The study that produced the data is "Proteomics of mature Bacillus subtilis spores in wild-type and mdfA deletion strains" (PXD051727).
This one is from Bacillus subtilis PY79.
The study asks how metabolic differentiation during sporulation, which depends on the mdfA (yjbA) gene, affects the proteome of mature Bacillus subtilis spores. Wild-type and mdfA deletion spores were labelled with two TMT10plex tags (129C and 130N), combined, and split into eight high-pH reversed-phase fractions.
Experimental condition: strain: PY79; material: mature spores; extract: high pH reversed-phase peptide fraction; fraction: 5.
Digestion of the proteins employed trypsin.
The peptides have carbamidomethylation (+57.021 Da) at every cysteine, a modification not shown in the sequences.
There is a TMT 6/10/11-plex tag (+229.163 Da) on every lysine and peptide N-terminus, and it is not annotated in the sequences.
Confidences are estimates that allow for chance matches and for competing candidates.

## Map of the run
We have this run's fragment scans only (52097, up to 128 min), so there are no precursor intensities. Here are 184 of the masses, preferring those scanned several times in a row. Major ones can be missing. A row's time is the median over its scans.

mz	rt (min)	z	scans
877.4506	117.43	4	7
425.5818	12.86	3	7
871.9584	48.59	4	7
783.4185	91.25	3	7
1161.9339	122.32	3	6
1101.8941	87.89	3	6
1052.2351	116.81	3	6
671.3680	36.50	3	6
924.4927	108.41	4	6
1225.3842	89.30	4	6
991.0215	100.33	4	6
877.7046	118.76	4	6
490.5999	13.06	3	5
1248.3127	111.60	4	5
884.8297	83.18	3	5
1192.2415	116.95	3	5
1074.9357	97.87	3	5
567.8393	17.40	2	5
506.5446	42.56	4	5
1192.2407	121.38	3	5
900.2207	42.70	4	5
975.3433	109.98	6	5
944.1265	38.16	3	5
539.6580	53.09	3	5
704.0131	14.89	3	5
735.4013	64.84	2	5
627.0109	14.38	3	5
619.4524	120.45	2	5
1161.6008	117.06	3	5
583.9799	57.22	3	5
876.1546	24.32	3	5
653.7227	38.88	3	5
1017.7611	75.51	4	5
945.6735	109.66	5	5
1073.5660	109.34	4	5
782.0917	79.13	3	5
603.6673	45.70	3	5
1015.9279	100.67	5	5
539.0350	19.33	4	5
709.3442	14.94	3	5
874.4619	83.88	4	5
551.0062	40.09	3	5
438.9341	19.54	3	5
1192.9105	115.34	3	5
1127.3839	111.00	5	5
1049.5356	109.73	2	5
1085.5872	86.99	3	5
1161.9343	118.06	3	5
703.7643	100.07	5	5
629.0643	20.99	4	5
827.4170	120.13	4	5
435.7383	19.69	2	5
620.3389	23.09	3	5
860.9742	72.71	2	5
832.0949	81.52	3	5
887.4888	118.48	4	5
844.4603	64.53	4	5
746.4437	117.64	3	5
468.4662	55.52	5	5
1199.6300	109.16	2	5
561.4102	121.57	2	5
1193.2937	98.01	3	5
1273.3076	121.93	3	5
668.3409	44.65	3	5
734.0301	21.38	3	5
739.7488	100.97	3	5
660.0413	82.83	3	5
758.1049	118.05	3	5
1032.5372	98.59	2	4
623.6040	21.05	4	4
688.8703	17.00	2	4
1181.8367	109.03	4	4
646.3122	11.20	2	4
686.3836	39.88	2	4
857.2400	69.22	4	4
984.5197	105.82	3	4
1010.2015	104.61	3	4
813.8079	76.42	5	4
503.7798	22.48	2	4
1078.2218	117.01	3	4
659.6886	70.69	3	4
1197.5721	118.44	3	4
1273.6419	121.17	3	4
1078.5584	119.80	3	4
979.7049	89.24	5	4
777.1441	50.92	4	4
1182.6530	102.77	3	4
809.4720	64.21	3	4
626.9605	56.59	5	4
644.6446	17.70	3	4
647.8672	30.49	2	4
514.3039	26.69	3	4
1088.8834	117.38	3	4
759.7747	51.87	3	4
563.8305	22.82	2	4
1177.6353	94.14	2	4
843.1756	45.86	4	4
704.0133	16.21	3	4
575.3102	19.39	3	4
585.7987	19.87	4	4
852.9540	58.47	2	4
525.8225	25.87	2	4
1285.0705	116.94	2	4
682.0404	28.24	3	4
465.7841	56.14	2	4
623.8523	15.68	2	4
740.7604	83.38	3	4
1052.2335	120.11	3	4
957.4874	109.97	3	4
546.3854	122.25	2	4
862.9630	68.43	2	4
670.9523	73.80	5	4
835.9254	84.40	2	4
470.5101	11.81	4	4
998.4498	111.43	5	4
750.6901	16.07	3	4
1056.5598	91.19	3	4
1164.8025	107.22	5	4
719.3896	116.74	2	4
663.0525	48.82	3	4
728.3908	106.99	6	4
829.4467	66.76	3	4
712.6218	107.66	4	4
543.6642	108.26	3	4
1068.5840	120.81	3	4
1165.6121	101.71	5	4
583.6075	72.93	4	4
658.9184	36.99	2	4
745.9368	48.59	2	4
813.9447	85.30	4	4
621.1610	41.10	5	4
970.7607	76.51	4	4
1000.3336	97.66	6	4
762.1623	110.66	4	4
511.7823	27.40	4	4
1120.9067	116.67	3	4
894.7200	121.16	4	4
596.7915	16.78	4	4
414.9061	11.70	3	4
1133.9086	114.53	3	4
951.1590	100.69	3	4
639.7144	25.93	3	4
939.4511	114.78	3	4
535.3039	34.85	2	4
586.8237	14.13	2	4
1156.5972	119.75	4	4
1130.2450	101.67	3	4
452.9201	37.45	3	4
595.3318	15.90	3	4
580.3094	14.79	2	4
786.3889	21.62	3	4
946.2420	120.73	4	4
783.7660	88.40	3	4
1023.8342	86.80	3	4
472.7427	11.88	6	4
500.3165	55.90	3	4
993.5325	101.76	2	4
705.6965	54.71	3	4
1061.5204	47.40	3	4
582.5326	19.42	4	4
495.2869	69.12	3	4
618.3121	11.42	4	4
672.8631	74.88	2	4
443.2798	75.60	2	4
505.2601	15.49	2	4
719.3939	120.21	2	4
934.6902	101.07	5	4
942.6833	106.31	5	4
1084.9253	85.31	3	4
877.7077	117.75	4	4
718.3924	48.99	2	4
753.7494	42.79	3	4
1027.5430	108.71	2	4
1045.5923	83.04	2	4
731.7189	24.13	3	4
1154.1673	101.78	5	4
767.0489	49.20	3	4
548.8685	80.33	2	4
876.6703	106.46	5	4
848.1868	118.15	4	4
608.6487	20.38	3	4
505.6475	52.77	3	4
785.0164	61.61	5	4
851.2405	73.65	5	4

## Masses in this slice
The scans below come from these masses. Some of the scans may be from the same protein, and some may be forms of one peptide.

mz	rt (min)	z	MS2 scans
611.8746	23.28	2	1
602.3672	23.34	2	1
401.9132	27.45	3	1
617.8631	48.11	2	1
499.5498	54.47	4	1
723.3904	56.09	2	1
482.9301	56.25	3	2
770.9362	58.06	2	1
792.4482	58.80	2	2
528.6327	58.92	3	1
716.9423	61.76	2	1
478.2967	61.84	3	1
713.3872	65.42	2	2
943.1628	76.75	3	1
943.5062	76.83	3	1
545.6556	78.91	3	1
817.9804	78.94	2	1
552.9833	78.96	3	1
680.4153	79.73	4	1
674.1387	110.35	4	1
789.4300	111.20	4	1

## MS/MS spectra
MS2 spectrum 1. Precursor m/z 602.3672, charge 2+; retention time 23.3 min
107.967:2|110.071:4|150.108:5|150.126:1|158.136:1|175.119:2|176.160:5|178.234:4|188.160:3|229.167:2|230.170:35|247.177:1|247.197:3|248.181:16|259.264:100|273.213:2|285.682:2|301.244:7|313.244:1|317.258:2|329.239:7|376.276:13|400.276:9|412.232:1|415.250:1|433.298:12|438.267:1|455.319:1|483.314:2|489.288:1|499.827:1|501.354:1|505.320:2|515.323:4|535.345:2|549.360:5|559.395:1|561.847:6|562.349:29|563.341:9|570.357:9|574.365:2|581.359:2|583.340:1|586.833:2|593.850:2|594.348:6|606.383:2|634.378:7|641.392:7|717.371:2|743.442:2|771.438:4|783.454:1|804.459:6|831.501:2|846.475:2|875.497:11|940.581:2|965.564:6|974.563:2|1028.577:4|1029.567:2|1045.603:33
Annotation: y1 at 376.28, y2 at 433.30, y3 at 570.36, y4 at 641.39, y5 at 804.46, y6 at 875.50, b1 at 329.24, b2 at 400.28, b3 at 563.34, b4 at 634.38, b5 at 771.44, a1 at 301.24, a3 at 535.35, a4 at 606.38, a5 at 743.44, p-NH3 2+ at 593.85, Imm-H at 110.07, tag ion at 230.17
Assignment: VAYAHGK - high

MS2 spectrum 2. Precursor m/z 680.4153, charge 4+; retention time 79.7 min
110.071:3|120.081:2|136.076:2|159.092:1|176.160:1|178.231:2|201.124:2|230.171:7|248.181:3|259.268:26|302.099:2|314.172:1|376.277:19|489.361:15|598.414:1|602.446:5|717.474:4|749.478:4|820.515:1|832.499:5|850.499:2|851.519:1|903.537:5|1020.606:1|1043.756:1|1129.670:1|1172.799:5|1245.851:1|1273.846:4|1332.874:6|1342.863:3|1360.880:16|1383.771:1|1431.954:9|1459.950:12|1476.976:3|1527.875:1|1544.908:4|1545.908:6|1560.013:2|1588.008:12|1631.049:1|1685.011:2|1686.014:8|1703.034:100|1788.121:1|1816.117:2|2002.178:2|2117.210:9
Annotation: y1 at 376.28, y2 at 489.36, y3 at 602.45, y4 at 717.47, y5 at 832.50, y6 at 903.54, b3 at 1043.76, b4 at 1172.80, b5 at 1273.85, b6 at 1360.88, b7 at 1459.95, b8 at 1588.01, b9 at 1703.03, b10 at 1816.12, b12 at 2002.18, b13 at 2117.21, b6-H2O at 1342.86, b9-H2O at 1685.01, b9-NH3 at 1686.01, a5 at 1245.85, a7 at 1431.95, a8 at 1560.01, a10 at 1788.12, internal ADD at 302.10, tag ion at 230.17
Assignment: KKVETSVQDIADDLIK - high

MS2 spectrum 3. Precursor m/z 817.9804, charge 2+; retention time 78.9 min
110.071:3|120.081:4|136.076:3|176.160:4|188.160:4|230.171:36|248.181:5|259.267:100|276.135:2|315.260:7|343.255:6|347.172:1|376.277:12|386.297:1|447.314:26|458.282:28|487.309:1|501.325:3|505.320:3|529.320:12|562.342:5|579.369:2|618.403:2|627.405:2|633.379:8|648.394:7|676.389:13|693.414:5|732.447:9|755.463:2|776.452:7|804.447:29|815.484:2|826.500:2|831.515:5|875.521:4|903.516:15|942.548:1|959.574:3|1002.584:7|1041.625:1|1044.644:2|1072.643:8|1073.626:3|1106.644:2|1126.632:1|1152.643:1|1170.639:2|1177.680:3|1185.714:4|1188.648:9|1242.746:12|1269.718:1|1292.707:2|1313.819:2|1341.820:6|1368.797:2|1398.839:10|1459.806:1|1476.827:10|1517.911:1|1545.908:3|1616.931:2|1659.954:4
Annotation: y1 at 376.28, y2 at 447.31, y3 at 562.34, y4 at 633.38, y5 at 732.45, y6 at 831.52, y7 at 959.57, y8 at 1106.64, y9 at 1177.68, y10 at 1292.71, b1 at 343.26, b2 at 458.28, b3 at 529.32, b4 at 676.39, b5 at 804.45, b6 at 903.52, b7 at 1002.58, b8 at 1073.63, b9 at 1188.65, y7-NH3 at 942.55, b9-H2O at 1170.64, a1 at 315.26, a3 at 501.33, a4 at 648.39, a5 at 776.45, a6 at 875.52, internal FQ at 276.14, internal AFQ at 347.17, Imm-F at 120.08, tag ion at 230.17
Assignment: LDAFQVVADAK - high

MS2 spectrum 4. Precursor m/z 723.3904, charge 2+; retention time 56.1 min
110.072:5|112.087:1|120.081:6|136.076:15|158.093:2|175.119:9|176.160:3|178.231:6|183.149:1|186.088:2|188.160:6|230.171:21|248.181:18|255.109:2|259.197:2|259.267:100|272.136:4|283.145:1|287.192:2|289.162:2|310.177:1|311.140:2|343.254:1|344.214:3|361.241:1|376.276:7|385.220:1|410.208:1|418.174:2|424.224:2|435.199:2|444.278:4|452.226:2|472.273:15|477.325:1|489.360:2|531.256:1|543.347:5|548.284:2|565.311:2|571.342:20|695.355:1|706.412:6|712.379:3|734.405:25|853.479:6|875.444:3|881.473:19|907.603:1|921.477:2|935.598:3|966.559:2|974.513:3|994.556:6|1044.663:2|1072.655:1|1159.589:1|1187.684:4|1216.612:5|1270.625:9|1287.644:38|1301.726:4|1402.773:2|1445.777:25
Annotation: y1 at 175.12, y2 at 289.16, y3 at 452.23, y4 at 565.31, y5 at 712.38, y6 at 875.44, y7 at 974.51, y9 at 1159.59, b1 at 287.19, b2 at 344.21, b3 at 472.27, b4 at 571.34, b5 at 734.41, b6 at 881.47, b7 at 994.56, y1-NH3 at 158.09, y2-NH3 at 272.14, y3-NH3 at 435.20, y4-NH3 at 548.28, y5-NH3 at 695.36, a1 at 259.20, a3 at 444.28, a4 at 543.35, a5 at 706.41, a6 at 853.48, a7 at 966.56, p at 1445.78, internal VYF at 410.21, internal YFL at 424.22, Imm-R-NH3 at 112.09, Imm-F at 120.08, Imm-Y at 136.08, tag ion at 230.17
Assignment: GGQVYFLYNR - high

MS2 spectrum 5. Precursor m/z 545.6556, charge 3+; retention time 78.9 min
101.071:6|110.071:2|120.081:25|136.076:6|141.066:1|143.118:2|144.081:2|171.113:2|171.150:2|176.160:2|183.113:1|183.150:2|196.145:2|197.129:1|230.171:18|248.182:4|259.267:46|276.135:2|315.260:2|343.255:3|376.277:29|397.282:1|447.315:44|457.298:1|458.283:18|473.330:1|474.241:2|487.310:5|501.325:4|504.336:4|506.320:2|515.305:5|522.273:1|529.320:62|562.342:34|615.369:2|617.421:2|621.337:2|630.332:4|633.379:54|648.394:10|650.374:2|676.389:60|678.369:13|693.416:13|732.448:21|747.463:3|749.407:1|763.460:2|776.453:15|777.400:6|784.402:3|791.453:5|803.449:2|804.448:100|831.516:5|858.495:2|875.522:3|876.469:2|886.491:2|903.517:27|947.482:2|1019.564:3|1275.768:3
Same neutral mass as scan 3, at another charge and at about the same time. Shared peaks include scan 3's b5, b6, y1, y2, y3, y4, y5 and y6.
Annotation: y1 at 376.28, y2 at 447.32, y3 at 562.34, y4 at 633.38, y5 at 732.45, y6 at 831.52, b1 at 343.26, b2 at 458.28, b3 at 529.32, b4 at 676.39, b5 at 804.45, b6 at 903.52, y4-H2O at 615.37, b6-NH3 at 886.49, a1 at 315.26, a3 at 501.33, a4 at 648.39, a5 at 776.45, a6 at 875.52, internal VA-CO at 143.12, internal VA at 171.11, internal FQ at 276.14, Imm-Q at 101.07, Imm-F at 120.08, tag ion at 230.17
Assignment: LDAFQVVADAK - high

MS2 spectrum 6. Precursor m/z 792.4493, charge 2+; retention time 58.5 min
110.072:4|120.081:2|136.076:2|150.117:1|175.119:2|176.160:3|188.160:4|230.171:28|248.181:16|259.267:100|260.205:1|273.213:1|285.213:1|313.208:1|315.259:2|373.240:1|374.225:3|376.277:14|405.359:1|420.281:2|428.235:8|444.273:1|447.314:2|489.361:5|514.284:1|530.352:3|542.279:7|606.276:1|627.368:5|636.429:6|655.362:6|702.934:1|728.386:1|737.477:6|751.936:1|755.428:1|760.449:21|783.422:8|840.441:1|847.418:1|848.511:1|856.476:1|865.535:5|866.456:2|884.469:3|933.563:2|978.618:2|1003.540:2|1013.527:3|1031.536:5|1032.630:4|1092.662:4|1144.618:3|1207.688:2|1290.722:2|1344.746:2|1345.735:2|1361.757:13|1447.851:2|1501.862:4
Annotation: y1 at 376.28, y2 at 489.36, y3 at 636.43, y4 at 737.48, y5 at 865.54, y6 at 978.62, y7 at 1092.66, y8 at 1207.69, b3 at 606.28, b5 at 847.42, y5-NH3 at 848.51, b2-CH4SO at 428.24, b3-CH4SO at 542.28, b4-CH4SO at 655.36, b5-CH4SO at 783.42, b6-CH4SO at 884.47, b7-CH4SO at 1031.54, b8-CH4SO at 1144.62, p-CH4SO 2+ at 760.45, Imm-F at 120.08, tag ion at 230.17
Assignment: M(ox)DNIQTFIK - high

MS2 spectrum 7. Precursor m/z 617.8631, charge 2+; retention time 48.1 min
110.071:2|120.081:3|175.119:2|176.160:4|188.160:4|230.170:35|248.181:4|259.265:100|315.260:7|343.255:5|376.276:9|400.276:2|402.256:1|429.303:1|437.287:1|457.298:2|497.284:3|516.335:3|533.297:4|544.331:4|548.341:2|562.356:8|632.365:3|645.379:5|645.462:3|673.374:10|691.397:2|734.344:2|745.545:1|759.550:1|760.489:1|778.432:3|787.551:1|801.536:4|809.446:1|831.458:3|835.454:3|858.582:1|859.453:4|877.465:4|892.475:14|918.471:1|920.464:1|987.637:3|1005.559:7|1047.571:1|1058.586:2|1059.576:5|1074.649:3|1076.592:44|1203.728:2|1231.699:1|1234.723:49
Annotation: y1 at 376.28, y2 at 562.36, y3 at 691.40, y4 at 778.43, y5 at 835.45, y6 at 892.48, b1 at 343.26, b2 at 400.28, b3 at 457.30, b4 at 544.33, b5 at 673.37, b6 at 859.45, a1 at 315.26, a3 at 429.30, a4 at 516.34, a5 at 645.38, a6 at 831.46, p at 1234.72, tag ion at 230.17
Assignment: LGGSEWK - high

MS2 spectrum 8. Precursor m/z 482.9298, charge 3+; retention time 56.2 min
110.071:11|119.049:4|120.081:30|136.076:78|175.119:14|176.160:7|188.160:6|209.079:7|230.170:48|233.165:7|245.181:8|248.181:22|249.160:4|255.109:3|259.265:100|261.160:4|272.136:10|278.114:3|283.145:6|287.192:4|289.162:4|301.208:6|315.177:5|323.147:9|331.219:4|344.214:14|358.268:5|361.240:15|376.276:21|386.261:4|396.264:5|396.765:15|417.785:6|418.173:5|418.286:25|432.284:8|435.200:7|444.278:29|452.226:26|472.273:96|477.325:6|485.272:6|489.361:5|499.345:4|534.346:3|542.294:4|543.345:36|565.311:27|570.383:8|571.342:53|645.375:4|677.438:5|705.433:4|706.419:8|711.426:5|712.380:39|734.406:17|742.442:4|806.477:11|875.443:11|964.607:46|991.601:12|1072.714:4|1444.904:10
Annotation: y1 at 175.12, y2 at 289.16, y3 at 452.23, y4 at 565.31, y5 at 712.38, y6 at 875.44, b1 at 287.19, b2 at 344.21, b3 at 472.27, b4 at 571.34, b5 at 734.41, y2-NH3 at 272.14, y3-NH3 at 435.20, a3 at 444.28, a4 at 543.35, internal FL-CO at 233.17, internal FL at 261.16, internal YN at 278.11, Imm-F at 120.08, Imm-Y at 136.08, tag ion at 230.17
Assignment: GGQVYFLYNR picked at isotope +1 - high

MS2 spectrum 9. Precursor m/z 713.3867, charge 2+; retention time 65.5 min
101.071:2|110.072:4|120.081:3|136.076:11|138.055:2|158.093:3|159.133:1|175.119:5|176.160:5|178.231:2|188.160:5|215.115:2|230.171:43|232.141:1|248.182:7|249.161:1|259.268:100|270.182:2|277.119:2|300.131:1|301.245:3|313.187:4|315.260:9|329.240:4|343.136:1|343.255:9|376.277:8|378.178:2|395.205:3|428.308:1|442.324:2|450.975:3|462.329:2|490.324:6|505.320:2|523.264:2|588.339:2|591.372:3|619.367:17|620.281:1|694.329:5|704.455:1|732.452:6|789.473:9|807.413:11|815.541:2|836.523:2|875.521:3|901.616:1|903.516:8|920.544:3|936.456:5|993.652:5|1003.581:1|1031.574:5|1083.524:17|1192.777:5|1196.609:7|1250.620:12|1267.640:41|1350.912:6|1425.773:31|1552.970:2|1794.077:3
Annotation: y1 at 175.12, y2 at 232.14, y3 at 395.21, y4 at 523.26, y6 at 694.33, y7 at 807.41, y8 at 936.46, y9 at 1083.52, b1 at 343.26, b2 at 490.32, b3 at 619.37, b4 at 732.45, b5 at 789.47, b6 at 903.52, b7 at 1031.57, y1-NH3 at 158.09, y2-NH3 at 215.12, y3-NH3 at 378.18, y5-NH3 at 620.28, a1 at 315.26, a2 at 462.33, a3 at 591.37, a4 at 704.46, a6 at 875.52, a7 at 1003.58, p at 1425.77, internal GNQ at 300.13, Imm-Q at 101.07, Imm-F at 120.08, Imm-Y at 136.08, tag ion at 230.17
Assignment: LFELGNQYGR - high

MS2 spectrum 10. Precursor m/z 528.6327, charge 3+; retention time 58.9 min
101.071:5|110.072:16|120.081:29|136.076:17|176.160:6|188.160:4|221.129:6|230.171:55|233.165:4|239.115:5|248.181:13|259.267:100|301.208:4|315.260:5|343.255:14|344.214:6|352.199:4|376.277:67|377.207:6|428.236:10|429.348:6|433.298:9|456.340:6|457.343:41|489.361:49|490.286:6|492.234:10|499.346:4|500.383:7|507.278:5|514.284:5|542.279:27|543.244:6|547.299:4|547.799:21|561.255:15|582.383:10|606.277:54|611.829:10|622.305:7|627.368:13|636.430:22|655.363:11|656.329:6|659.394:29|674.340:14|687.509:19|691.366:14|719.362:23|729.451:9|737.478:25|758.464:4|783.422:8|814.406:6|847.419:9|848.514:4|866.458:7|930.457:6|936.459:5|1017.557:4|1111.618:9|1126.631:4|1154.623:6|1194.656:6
Same neutral mass as scan 6, in a different charge state and at about the same time. Recurring here: that scan's b3, b5, y1, y2, y3 and y4.
Annotation: y1 at 376.28, y2 at 489.36, y3 at 636.43, y4 at 737.48, b1 at 377.21, b2 at 492.23, b3 at 606.28, b4 at 719.36, b5 at 847.42, y5-NH3 at 848.51, b2-CH4SO at 428.24, b3-CH4SO at 542.28, b4-CH4SO at 655.36, b5-CH4SO at 783.42, b6-H2O at 930.46, a4 at 691.37, Imm-Q at 101.07, Imm-F at 120.08, tag ion at 230.17
Assignment: M(ox)DNIQTFIK - high

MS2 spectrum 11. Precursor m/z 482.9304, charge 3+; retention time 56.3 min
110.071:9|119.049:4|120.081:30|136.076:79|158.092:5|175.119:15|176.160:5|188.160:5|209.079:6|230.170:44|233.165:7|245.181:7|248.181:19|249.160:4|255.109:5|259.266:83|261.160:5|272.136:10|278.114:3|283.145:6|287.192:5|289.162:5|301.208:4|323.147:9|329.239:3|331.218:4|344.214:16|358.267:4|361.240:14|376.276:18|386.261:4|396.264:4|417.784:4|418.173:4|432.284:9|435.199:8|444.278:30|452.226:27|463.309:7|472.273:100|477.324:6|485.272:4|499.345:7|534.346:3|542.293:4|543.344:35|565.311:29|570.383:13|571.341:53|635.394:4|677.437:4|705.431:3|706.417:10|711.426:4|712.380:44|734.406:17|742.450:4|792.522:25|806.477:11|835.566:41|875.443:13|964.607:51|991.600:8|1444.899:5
Annotation: y1 at 175.12, y2 at 289.16, y3 at 452.23, y4 at 565.31, y5 at 712.38, y6 at 875.44, b1 at 287.19, b2 at 344.21, b3 at 472.27, b4 at 571.34, b5 at 734.41, y1-NH3 at 158.09, y2-NH3 at 272.14, y3-NH3 at 435.20, a3 at 444.28, a4 at 543.34, internal FL-CO at 233.17, internal FL at 261.16, internal YN at 278.11, Imm-F at 120.08, Imm-Y at 136.08, tag ion at 230.17
Assignment: GGQVYFLYNR picked at isotope +1 - high

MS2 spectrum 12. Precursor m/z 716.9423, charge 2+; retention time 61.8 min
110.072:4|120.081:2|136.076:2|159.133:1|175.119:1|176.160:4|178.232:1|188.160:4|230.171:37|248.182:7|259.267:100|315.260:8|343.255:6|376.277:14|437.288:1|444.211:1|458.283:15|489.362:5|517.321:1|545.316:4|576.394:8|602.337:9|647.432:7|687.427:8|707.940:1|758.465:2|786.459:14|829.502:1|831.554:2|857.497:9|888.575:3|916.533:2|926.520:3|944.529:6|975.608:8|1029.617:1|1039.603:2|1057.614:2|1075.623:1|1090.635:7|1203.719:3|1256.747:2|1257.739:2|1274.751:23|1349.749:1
Annotation: y1 at 376.28, y2 at 489.36, y3 at 576.39, y4 at 647.43, y6 at 831.55, y7 at 888.58, y8 at 975.61, y9 at 1090.64, b1 at 343.26, b2 at 458.28, b3 at 545.32, b4 at 602.34, b6 at 786.46, b7 at 857.50, b8 at 944.53, b9 at 1057.61, b8-H2O at 926.52, b9-H2O at 1039.60, a1 at 315.26, a3 at 517.32, a6 at 758.47, a7 at 829.50, a8 at 916.53, a9 at 1029.62, p-H2O 2+ at 707.94, tag ion at 230.17
Assignment: IDSGLAASLK - high

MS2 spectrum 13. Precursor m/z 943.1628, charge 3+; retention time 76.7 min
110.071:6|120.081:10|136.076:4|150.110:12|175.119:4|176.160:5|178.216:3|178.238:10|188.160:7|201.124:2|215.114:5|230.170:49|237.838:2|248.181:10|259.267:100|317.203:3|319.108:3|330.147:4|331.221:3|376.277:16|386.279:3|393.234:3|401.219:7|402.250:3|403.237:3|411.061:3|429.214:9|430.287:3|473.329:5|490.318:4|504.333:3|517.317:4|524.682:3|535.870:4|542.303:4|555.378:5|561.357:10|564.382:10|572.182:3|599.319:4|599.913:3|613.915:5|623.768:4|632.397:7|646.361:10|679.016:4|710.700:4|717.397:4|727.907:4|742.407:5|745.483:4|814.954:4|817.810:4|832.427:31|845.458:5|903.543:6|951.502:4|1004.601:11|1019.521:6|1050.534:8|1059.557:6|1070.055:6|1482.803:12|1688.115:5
Annotation: y1 at 376.28, y2 at 490.32, y3 at 561.36, y4 at 632.40, y5 at 745.48, y7 at 903.54, y8 at 1004.60, b1 at 317.20, b3 at 517.32, b4 at 646.36, b5 at 717.40, b6 at 832.43, b8 at 1050.53, internal GGM(ox)G at 319.11, Imm-F at 120.08, tag ion at 230.17
Assignment: STVEADFANNLGGM(ox)GITGTLAANK picked at isotope +1 - fairly high

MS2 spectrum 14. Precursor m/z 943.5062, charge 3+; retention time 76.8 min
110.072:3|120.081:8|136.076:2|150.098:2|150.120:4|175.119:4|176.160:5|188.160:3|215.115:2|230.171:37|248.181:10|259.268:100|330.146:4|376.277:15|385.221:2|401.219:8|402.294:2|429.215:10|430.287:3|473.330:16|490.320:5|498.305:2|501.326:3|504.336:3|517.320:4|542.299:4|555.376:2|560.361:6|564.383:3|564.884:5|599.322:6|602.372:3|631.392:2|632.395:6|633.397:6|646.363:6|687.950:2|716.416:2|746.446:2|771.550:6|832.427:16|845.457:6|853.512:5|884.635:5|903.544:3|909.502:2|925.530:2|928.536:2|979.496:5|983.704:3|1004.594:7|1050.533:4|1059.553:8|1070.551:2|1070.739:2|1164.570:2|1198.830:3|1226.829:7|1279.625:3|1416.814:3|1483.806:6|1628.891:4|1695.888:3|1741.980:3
Annotation: y1 at 376.28, y2 at 490.32, y4 at 632.40, y7 at 903.54, y8 at 1004.59, b3 at 517.32, b4 at 646.36, b6 at 832.43, b7 at 979.50, b8 at 1050.53, b9 at 1164.57, Imm-F at 120.08, tag ion at 230.17, y4 M+1 at 633.40
Assignment: STVEADFANNLGGM(ox)GITGTLAANK picked at isotope +2 - medium / STVEADFANN(deam)LGGM(ox)GITGTLAANK picked at isotope +1 - very low
A deamidated peptide is hard to tell from a heavier isotope of the unmodified one.

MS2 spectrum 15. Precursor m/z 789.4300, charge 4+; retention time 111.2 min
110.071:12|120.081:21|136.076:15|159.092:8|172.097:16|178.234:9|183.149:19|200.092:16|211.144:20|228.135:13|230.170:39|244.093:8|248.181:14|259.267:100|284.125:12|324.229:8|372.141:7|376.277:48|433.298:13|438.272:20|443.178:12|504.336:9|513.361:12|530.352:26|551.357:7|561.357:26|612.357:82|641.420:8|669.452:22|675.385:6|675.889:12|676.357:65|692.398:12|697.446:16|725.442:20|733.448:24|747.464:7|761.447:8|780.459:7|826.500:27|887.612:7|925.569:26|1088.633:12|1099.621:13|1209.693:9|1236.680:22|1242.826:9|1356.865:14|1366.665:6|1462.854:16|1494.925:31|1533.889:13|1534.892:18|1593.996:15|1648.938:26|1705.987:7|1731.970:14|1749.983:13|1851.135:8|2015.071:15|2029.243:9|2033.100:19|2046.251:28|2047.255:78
Annotation: y1 at 376.28, y4 at 733.45, b3 at 513.36, b4 at 641.42, b6 at 826.50, b7 at 925.57, b8 at 1088.63, y4-CH4SO at 669.45, Imm-F at 120.08, Imm-Y at 136.08, tag ion at 230.17
Assignment: ALVQGQVYIMEGELQSGFELPLM(ox)K - fairly high

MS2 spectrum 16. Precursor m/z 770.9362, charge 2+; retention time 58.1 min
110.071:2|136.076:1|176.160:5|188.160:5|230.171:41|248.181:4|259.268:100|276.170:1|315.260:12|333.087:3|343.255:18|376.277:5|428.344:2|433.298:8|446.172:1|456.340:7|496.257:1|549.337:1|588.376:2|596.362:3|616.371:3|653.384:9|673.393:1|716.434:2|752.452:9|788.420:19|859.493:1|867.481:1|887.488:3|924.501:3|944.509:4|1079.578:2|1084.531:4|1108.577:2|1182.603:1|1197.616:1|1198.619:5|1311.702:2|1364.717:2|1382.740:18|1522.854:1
Annotation: y1 at 376.28, y2 at 433.30, y3 at 596.36, y4 at 653.38, y5 at 752.45, y6 at 867.48, y7 at 924.50, y8 at 1084.53, y9 at 1197.62, b1 at 343.26, b2 at 456.34, b3 at 616.37, b4 at 673.39, b5 at 788.42, b6 at 887.49, b7 at 944.51, a1 at 315.26, a2 at 428.34, a3 at 588.38, a6 at 859.49, internal CGD at 333.09, internal LCGD at 446.17, Imm-Y at 136.08, tag ion at 230.17, y9 M+1 at 1198.62
Assignment: LLCGDVGYGK picked at isotope +1 - high

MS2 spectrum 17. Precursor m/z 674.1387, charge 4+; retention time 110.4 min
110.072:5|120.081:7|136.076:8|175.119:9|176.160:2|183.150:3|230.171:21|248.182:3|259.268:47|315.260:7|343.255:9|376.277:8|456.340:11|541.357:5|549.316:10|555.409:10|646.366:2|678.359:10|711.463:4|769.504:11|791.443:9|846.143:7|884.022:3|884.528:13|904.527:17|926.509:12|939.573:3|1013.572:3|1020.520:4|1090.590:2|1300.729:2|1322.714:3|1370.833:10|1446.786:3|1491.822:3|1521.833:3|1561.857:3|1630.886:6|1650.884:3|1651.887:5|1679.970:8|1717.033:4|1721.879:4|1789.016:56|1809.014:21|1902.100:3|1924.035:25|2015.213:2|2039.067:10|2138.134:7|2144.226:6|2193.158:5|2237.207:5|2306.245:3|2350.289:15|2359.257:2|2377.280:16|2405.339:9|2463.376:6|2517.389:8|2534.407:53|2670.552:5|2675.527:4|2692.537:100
Annotation: y1 at 376.28, y15 2+ at 1020.52, b3 at 555.41, b5 at 769.50, b6 at 884.53, b7 at 1013.57, Imm-Y at 136.08, tag ion at 230.17
Assignment: VLIVDDEM(ox)LARDELAYLLK - low

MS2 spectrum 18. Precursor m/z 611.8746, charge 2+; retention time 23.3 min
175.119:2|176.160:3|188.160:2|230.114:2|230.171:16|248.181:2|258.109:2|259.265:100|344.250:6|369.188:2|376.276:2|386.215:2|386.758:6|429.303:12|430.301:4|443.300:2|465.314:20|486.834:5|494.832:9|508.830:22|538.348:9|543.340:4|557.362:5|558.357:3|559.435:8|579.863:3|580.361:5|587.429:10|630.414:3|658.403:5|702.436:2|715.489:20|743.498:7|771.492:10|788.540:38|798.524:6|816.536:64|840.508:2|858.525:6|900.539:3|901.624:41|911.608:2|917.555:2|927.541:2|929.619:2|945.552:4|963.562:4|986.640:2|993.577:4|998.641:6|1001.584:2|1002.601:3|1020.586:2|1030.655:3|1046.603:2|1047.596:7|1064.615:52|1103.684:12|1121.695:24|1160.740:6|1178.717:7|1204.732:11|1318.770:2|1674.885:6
Annotation: b1 at 587.43, b2 at 715.49, b3 at 816.54, b4 at 929.62, b4 2+ at 465.31, b5 2+ at 508.83, b6 at 1103.68, b3-H2O at 798.52, b4-H2O at 911.61, b5-H2O at 998.64, b6-H2O 2+ at 543.34, a1 at 559.44, a3 at 788.54, a4 at 901.62, tag ion at 230.17
Assignment: KQTISST - high

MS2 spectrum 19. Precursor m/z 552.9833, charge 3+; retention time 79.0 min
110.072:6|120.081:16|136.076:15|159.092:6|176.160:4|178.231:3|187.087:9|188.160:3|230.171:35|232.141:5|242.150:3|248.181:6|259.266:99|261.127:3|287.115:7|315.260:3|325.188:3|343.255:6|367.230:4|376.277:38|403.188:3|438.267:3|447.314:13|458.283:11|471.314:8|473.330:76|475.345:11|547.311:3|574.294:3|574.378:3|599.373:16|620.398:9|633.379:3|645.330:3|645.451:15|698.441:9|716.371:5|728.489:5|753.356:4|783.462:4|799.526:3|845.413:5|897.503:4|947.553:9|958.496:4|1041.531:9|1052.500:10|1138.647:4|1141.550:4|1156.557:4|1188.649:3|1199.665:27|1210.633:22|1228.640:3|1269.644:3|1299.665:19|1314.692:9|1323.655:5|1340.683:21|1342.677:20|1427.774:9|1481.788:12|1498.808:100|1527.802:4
Annotation: none
Assignment: unassigned

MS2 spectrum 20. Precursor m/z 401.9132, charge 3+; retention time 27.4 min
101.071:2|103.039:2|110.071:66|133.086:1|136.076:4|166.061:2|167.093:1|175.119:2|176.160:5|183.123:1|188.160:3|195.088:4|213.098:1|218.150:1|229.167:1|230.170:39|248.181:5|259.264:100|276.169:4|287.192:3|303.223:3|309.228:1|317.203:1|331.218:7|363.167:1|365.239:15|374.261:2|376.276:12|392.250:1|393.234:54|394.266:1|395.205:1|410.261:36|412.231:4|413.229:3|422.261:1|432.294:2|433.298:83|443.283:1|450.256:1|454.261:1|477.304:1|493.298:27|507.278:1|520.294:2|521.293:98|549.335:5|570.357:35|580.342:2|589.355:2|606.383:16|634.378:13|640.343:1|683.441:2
The same neutral mass as scan 1, at another charge, but 4 min later. Shared peaks include that scan's b4, y1, y2 and y3.
Annotation: y1 at 376.28, y2 at 433.30, y3 at 570.36, b4 at 634.38, a4 at 606.38, Imm-H at 110.07, Imm-Y at 136.08, tag ion at 230.17
Assignment: VAYAHGK - medium

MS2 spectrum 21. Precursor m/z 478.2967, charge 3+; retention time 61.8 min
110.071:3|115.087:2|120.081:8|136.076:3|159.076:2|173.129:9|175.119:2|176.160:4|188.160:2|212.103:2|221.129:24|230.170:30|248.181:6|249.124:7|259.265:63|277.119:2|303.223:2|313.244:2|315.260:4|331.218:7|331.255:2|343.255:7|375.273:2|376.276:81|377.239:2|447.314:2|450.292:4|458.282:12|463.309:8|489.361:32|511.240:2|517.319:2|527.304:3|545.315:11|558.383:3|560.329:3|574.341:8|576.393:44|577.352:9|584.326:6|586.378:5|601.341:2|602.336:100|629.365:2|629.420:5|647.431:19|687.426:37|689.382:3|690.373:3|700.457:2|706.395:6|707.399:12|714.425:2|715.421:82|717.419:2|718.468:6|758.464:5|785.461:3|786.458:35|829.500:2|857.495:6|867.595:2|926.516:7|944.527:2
The same neutral mass as scan 12, at another charge and at about the same time. Recurring here: scan 12's b4, b6, b7, b8, y1, y2, y3 and y4.
Annotation: y1 at 376.28, y2 at 489.36, y3 at 576.39, y4 at 647.43, y5 at 718.47, b1 at 343.26, b2 at 458.28, b3 at 545.32, b4 at 602.34, b5 at 715.42, b6 at 786.46, b7 at 857.50, b8 at 944.53, y3-H2O at 558.38, y4-H2O at 629.42, y5-H2O at 700.46, b3-H2O at 527.30, b4-H2O at 584.33, b8-H2O at 926.52, a1 at 315.26, a3 at 517.32, a4 at 574.34, a5 at 687.43, a6 at 758.46, a7 at 829.50, internal AS at 159.08, tag ion at 230.17
Assignment: IDSGLAASLK - high

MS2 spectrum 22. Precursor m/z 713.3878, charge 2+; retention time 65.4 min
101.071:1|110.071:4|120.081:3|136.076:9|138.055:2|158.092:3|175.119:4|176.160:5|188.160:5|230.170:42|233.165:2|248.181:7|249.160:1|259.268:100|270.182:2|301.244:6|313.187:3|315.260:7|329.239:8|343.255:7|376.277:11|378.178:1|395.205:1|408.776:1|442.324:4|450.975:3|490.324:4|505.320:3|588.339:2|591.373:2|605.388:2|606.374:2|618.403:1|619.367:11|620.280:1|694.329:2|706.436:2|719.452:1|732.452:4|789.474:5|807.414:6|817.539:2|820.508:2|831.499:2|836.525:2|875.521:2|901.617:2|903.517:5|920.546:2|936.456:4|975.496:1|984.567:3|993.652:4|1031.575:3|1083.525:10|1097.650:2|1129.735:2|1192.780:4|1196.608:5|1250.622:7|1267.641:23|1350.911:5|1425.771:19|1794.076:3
The same precursor as scan 9 and at about the same time. Recurring here: scan 9's b6, b7, y1, y3, y6, y7, y8 and y9.
Annotation: y1 at 175.12, y3 at 395.21, y6 at 694.33, y7 at 807.41, y8 at 936.46, y9 at 1083.53, b1 at 343.26, b2 at 490.32, b3 at 619.37, b4 at 732.45, b5 at 789.47, b6 at 903.52, b7 at 1031.58, y1-NH3 at 158.09, y3-NH3 at 378.18, y5-NH3 at 620.28, a1 at 315.26, a3 at 591.37, a6 at 875.52, p at 1425.77, Imm-Q at 101.07, Imm-F at 120.08, Imm-Y at 136.08, tag ion at 230.17
Assignment: LFELGNQYGR - high

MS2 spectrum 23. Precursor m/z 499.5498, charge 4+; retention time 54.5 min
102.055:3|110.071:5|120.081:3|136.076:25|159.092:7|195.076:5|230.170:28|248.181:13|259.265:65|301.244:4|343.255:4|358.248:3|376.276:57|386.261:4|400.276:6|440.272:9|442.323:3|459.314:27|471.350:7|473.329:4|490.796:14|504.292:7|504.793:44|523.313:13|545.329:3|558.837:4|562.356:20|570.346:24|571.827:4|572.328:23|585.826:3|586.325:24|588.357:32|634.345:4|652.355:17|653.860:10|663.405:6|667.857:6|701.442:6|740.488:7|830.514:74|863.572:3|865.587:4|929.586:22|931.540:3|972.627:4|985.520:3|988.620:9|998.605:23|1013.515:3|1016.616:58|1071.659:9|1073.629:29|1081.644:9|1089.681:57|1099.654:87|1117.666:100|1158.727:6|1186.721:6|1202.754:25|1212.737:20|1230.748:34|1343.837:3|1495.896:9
Annotation: y1 at 376.28, y2 at 523.31, y3 at 652.36, b2 2+ at 358.25, b3 at 830.51, b4 at 929.59, b5 at 1016.62, b6 at 1117.67, b7 at 1230.75, b8 at 1343.84, y2-CH4SO at 459.31, y3-CH4SO at 588.36, y3-H2O at 634.35, y4-CH4SO at 701.44, b5-H2O at 998.61, b6-H2O at 1099.65, b7-H2O at 1212.74, a5 at 988.62, a7 at 1202.75, Imm-E at 102.06, tag ion at 230.17
Assignment: KQDVSTLIEM(ox)K - high

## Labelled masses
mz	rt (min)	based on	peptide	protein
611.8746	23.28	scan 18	KQTISST	mfd
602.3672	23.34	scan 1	VAYAHGK	mfd
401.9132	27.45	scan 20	VAYAHGK (uncertain)	mfd, if the peptide is right
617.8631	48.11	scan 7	LGGSEWK	mfd
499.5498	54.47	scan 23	KQDVSTLIEM(ox)K	iolD
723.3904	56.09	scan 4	GGQVYFLYNR	mfd
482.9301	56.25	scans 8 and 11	GGQVYFLYNR picked at isotope +1	mfd
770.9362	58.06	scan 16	LLCGDVGYGK picked at isotope +1	mfd
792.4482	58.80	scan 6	M(ox)DNIQTFIK	mfd
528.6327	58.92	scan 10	M(ox)DNIQTFIK	mfd
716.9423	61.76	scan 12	IDSGLAASLK	mfd
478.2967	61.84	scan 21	IDSGLAASLK	mfd
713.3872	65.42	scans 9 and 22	LFELGNQYGR	mfd
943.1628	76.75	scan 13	STVEADFANNLGGM(ox)GITGTLAANK picked at isotope +1	iolD
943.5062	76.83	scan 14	STVEADFANNLGGM(ox)GITGTLAANK picked at isotope +2 (uncertain)	iolD
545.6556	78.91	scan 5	LDAFQVVADAK	iolD
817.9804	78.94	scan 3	LDAFQVVADAK	iolD
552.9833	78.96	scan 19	unlabelled	-
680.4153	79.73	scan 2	KKVETSVQDIADDLIK	mfd
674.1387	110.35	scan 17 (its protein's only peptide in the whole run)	VLIVDDEM(ox)LARDELAYLLK (only a guess)	lytT, if the peptide is right (rests on one peptide)
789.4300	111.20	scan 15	ALVQGQVYIMEGELQSGFELPLM(ox)K	mfd

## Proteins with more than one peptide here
- Scans 1, 2, 4, 6, 7, 8, 9, 10, 11, 12, 15, 16, 18, 21 and 22: 10 peptides of Transcription-repair-coupling factor (mfd, P37474). These scans cover residues 1-9, 243-252, 442-465, 568-574, 578-593, 648-657, 832-841, 861-867, 1121-1130 and 1171-1177 of its 1177 residues. Scan 20 may belong here too.
- Scans 3, 5, 13, 14 and 23: 3 peptides of 3D-(3,5/4)-trihydroxycyclohexane-1,2-dione hydrolase (iolD, P42415). These scans cover residues 269-292, 338-348 and 583-593 of its 637 residues.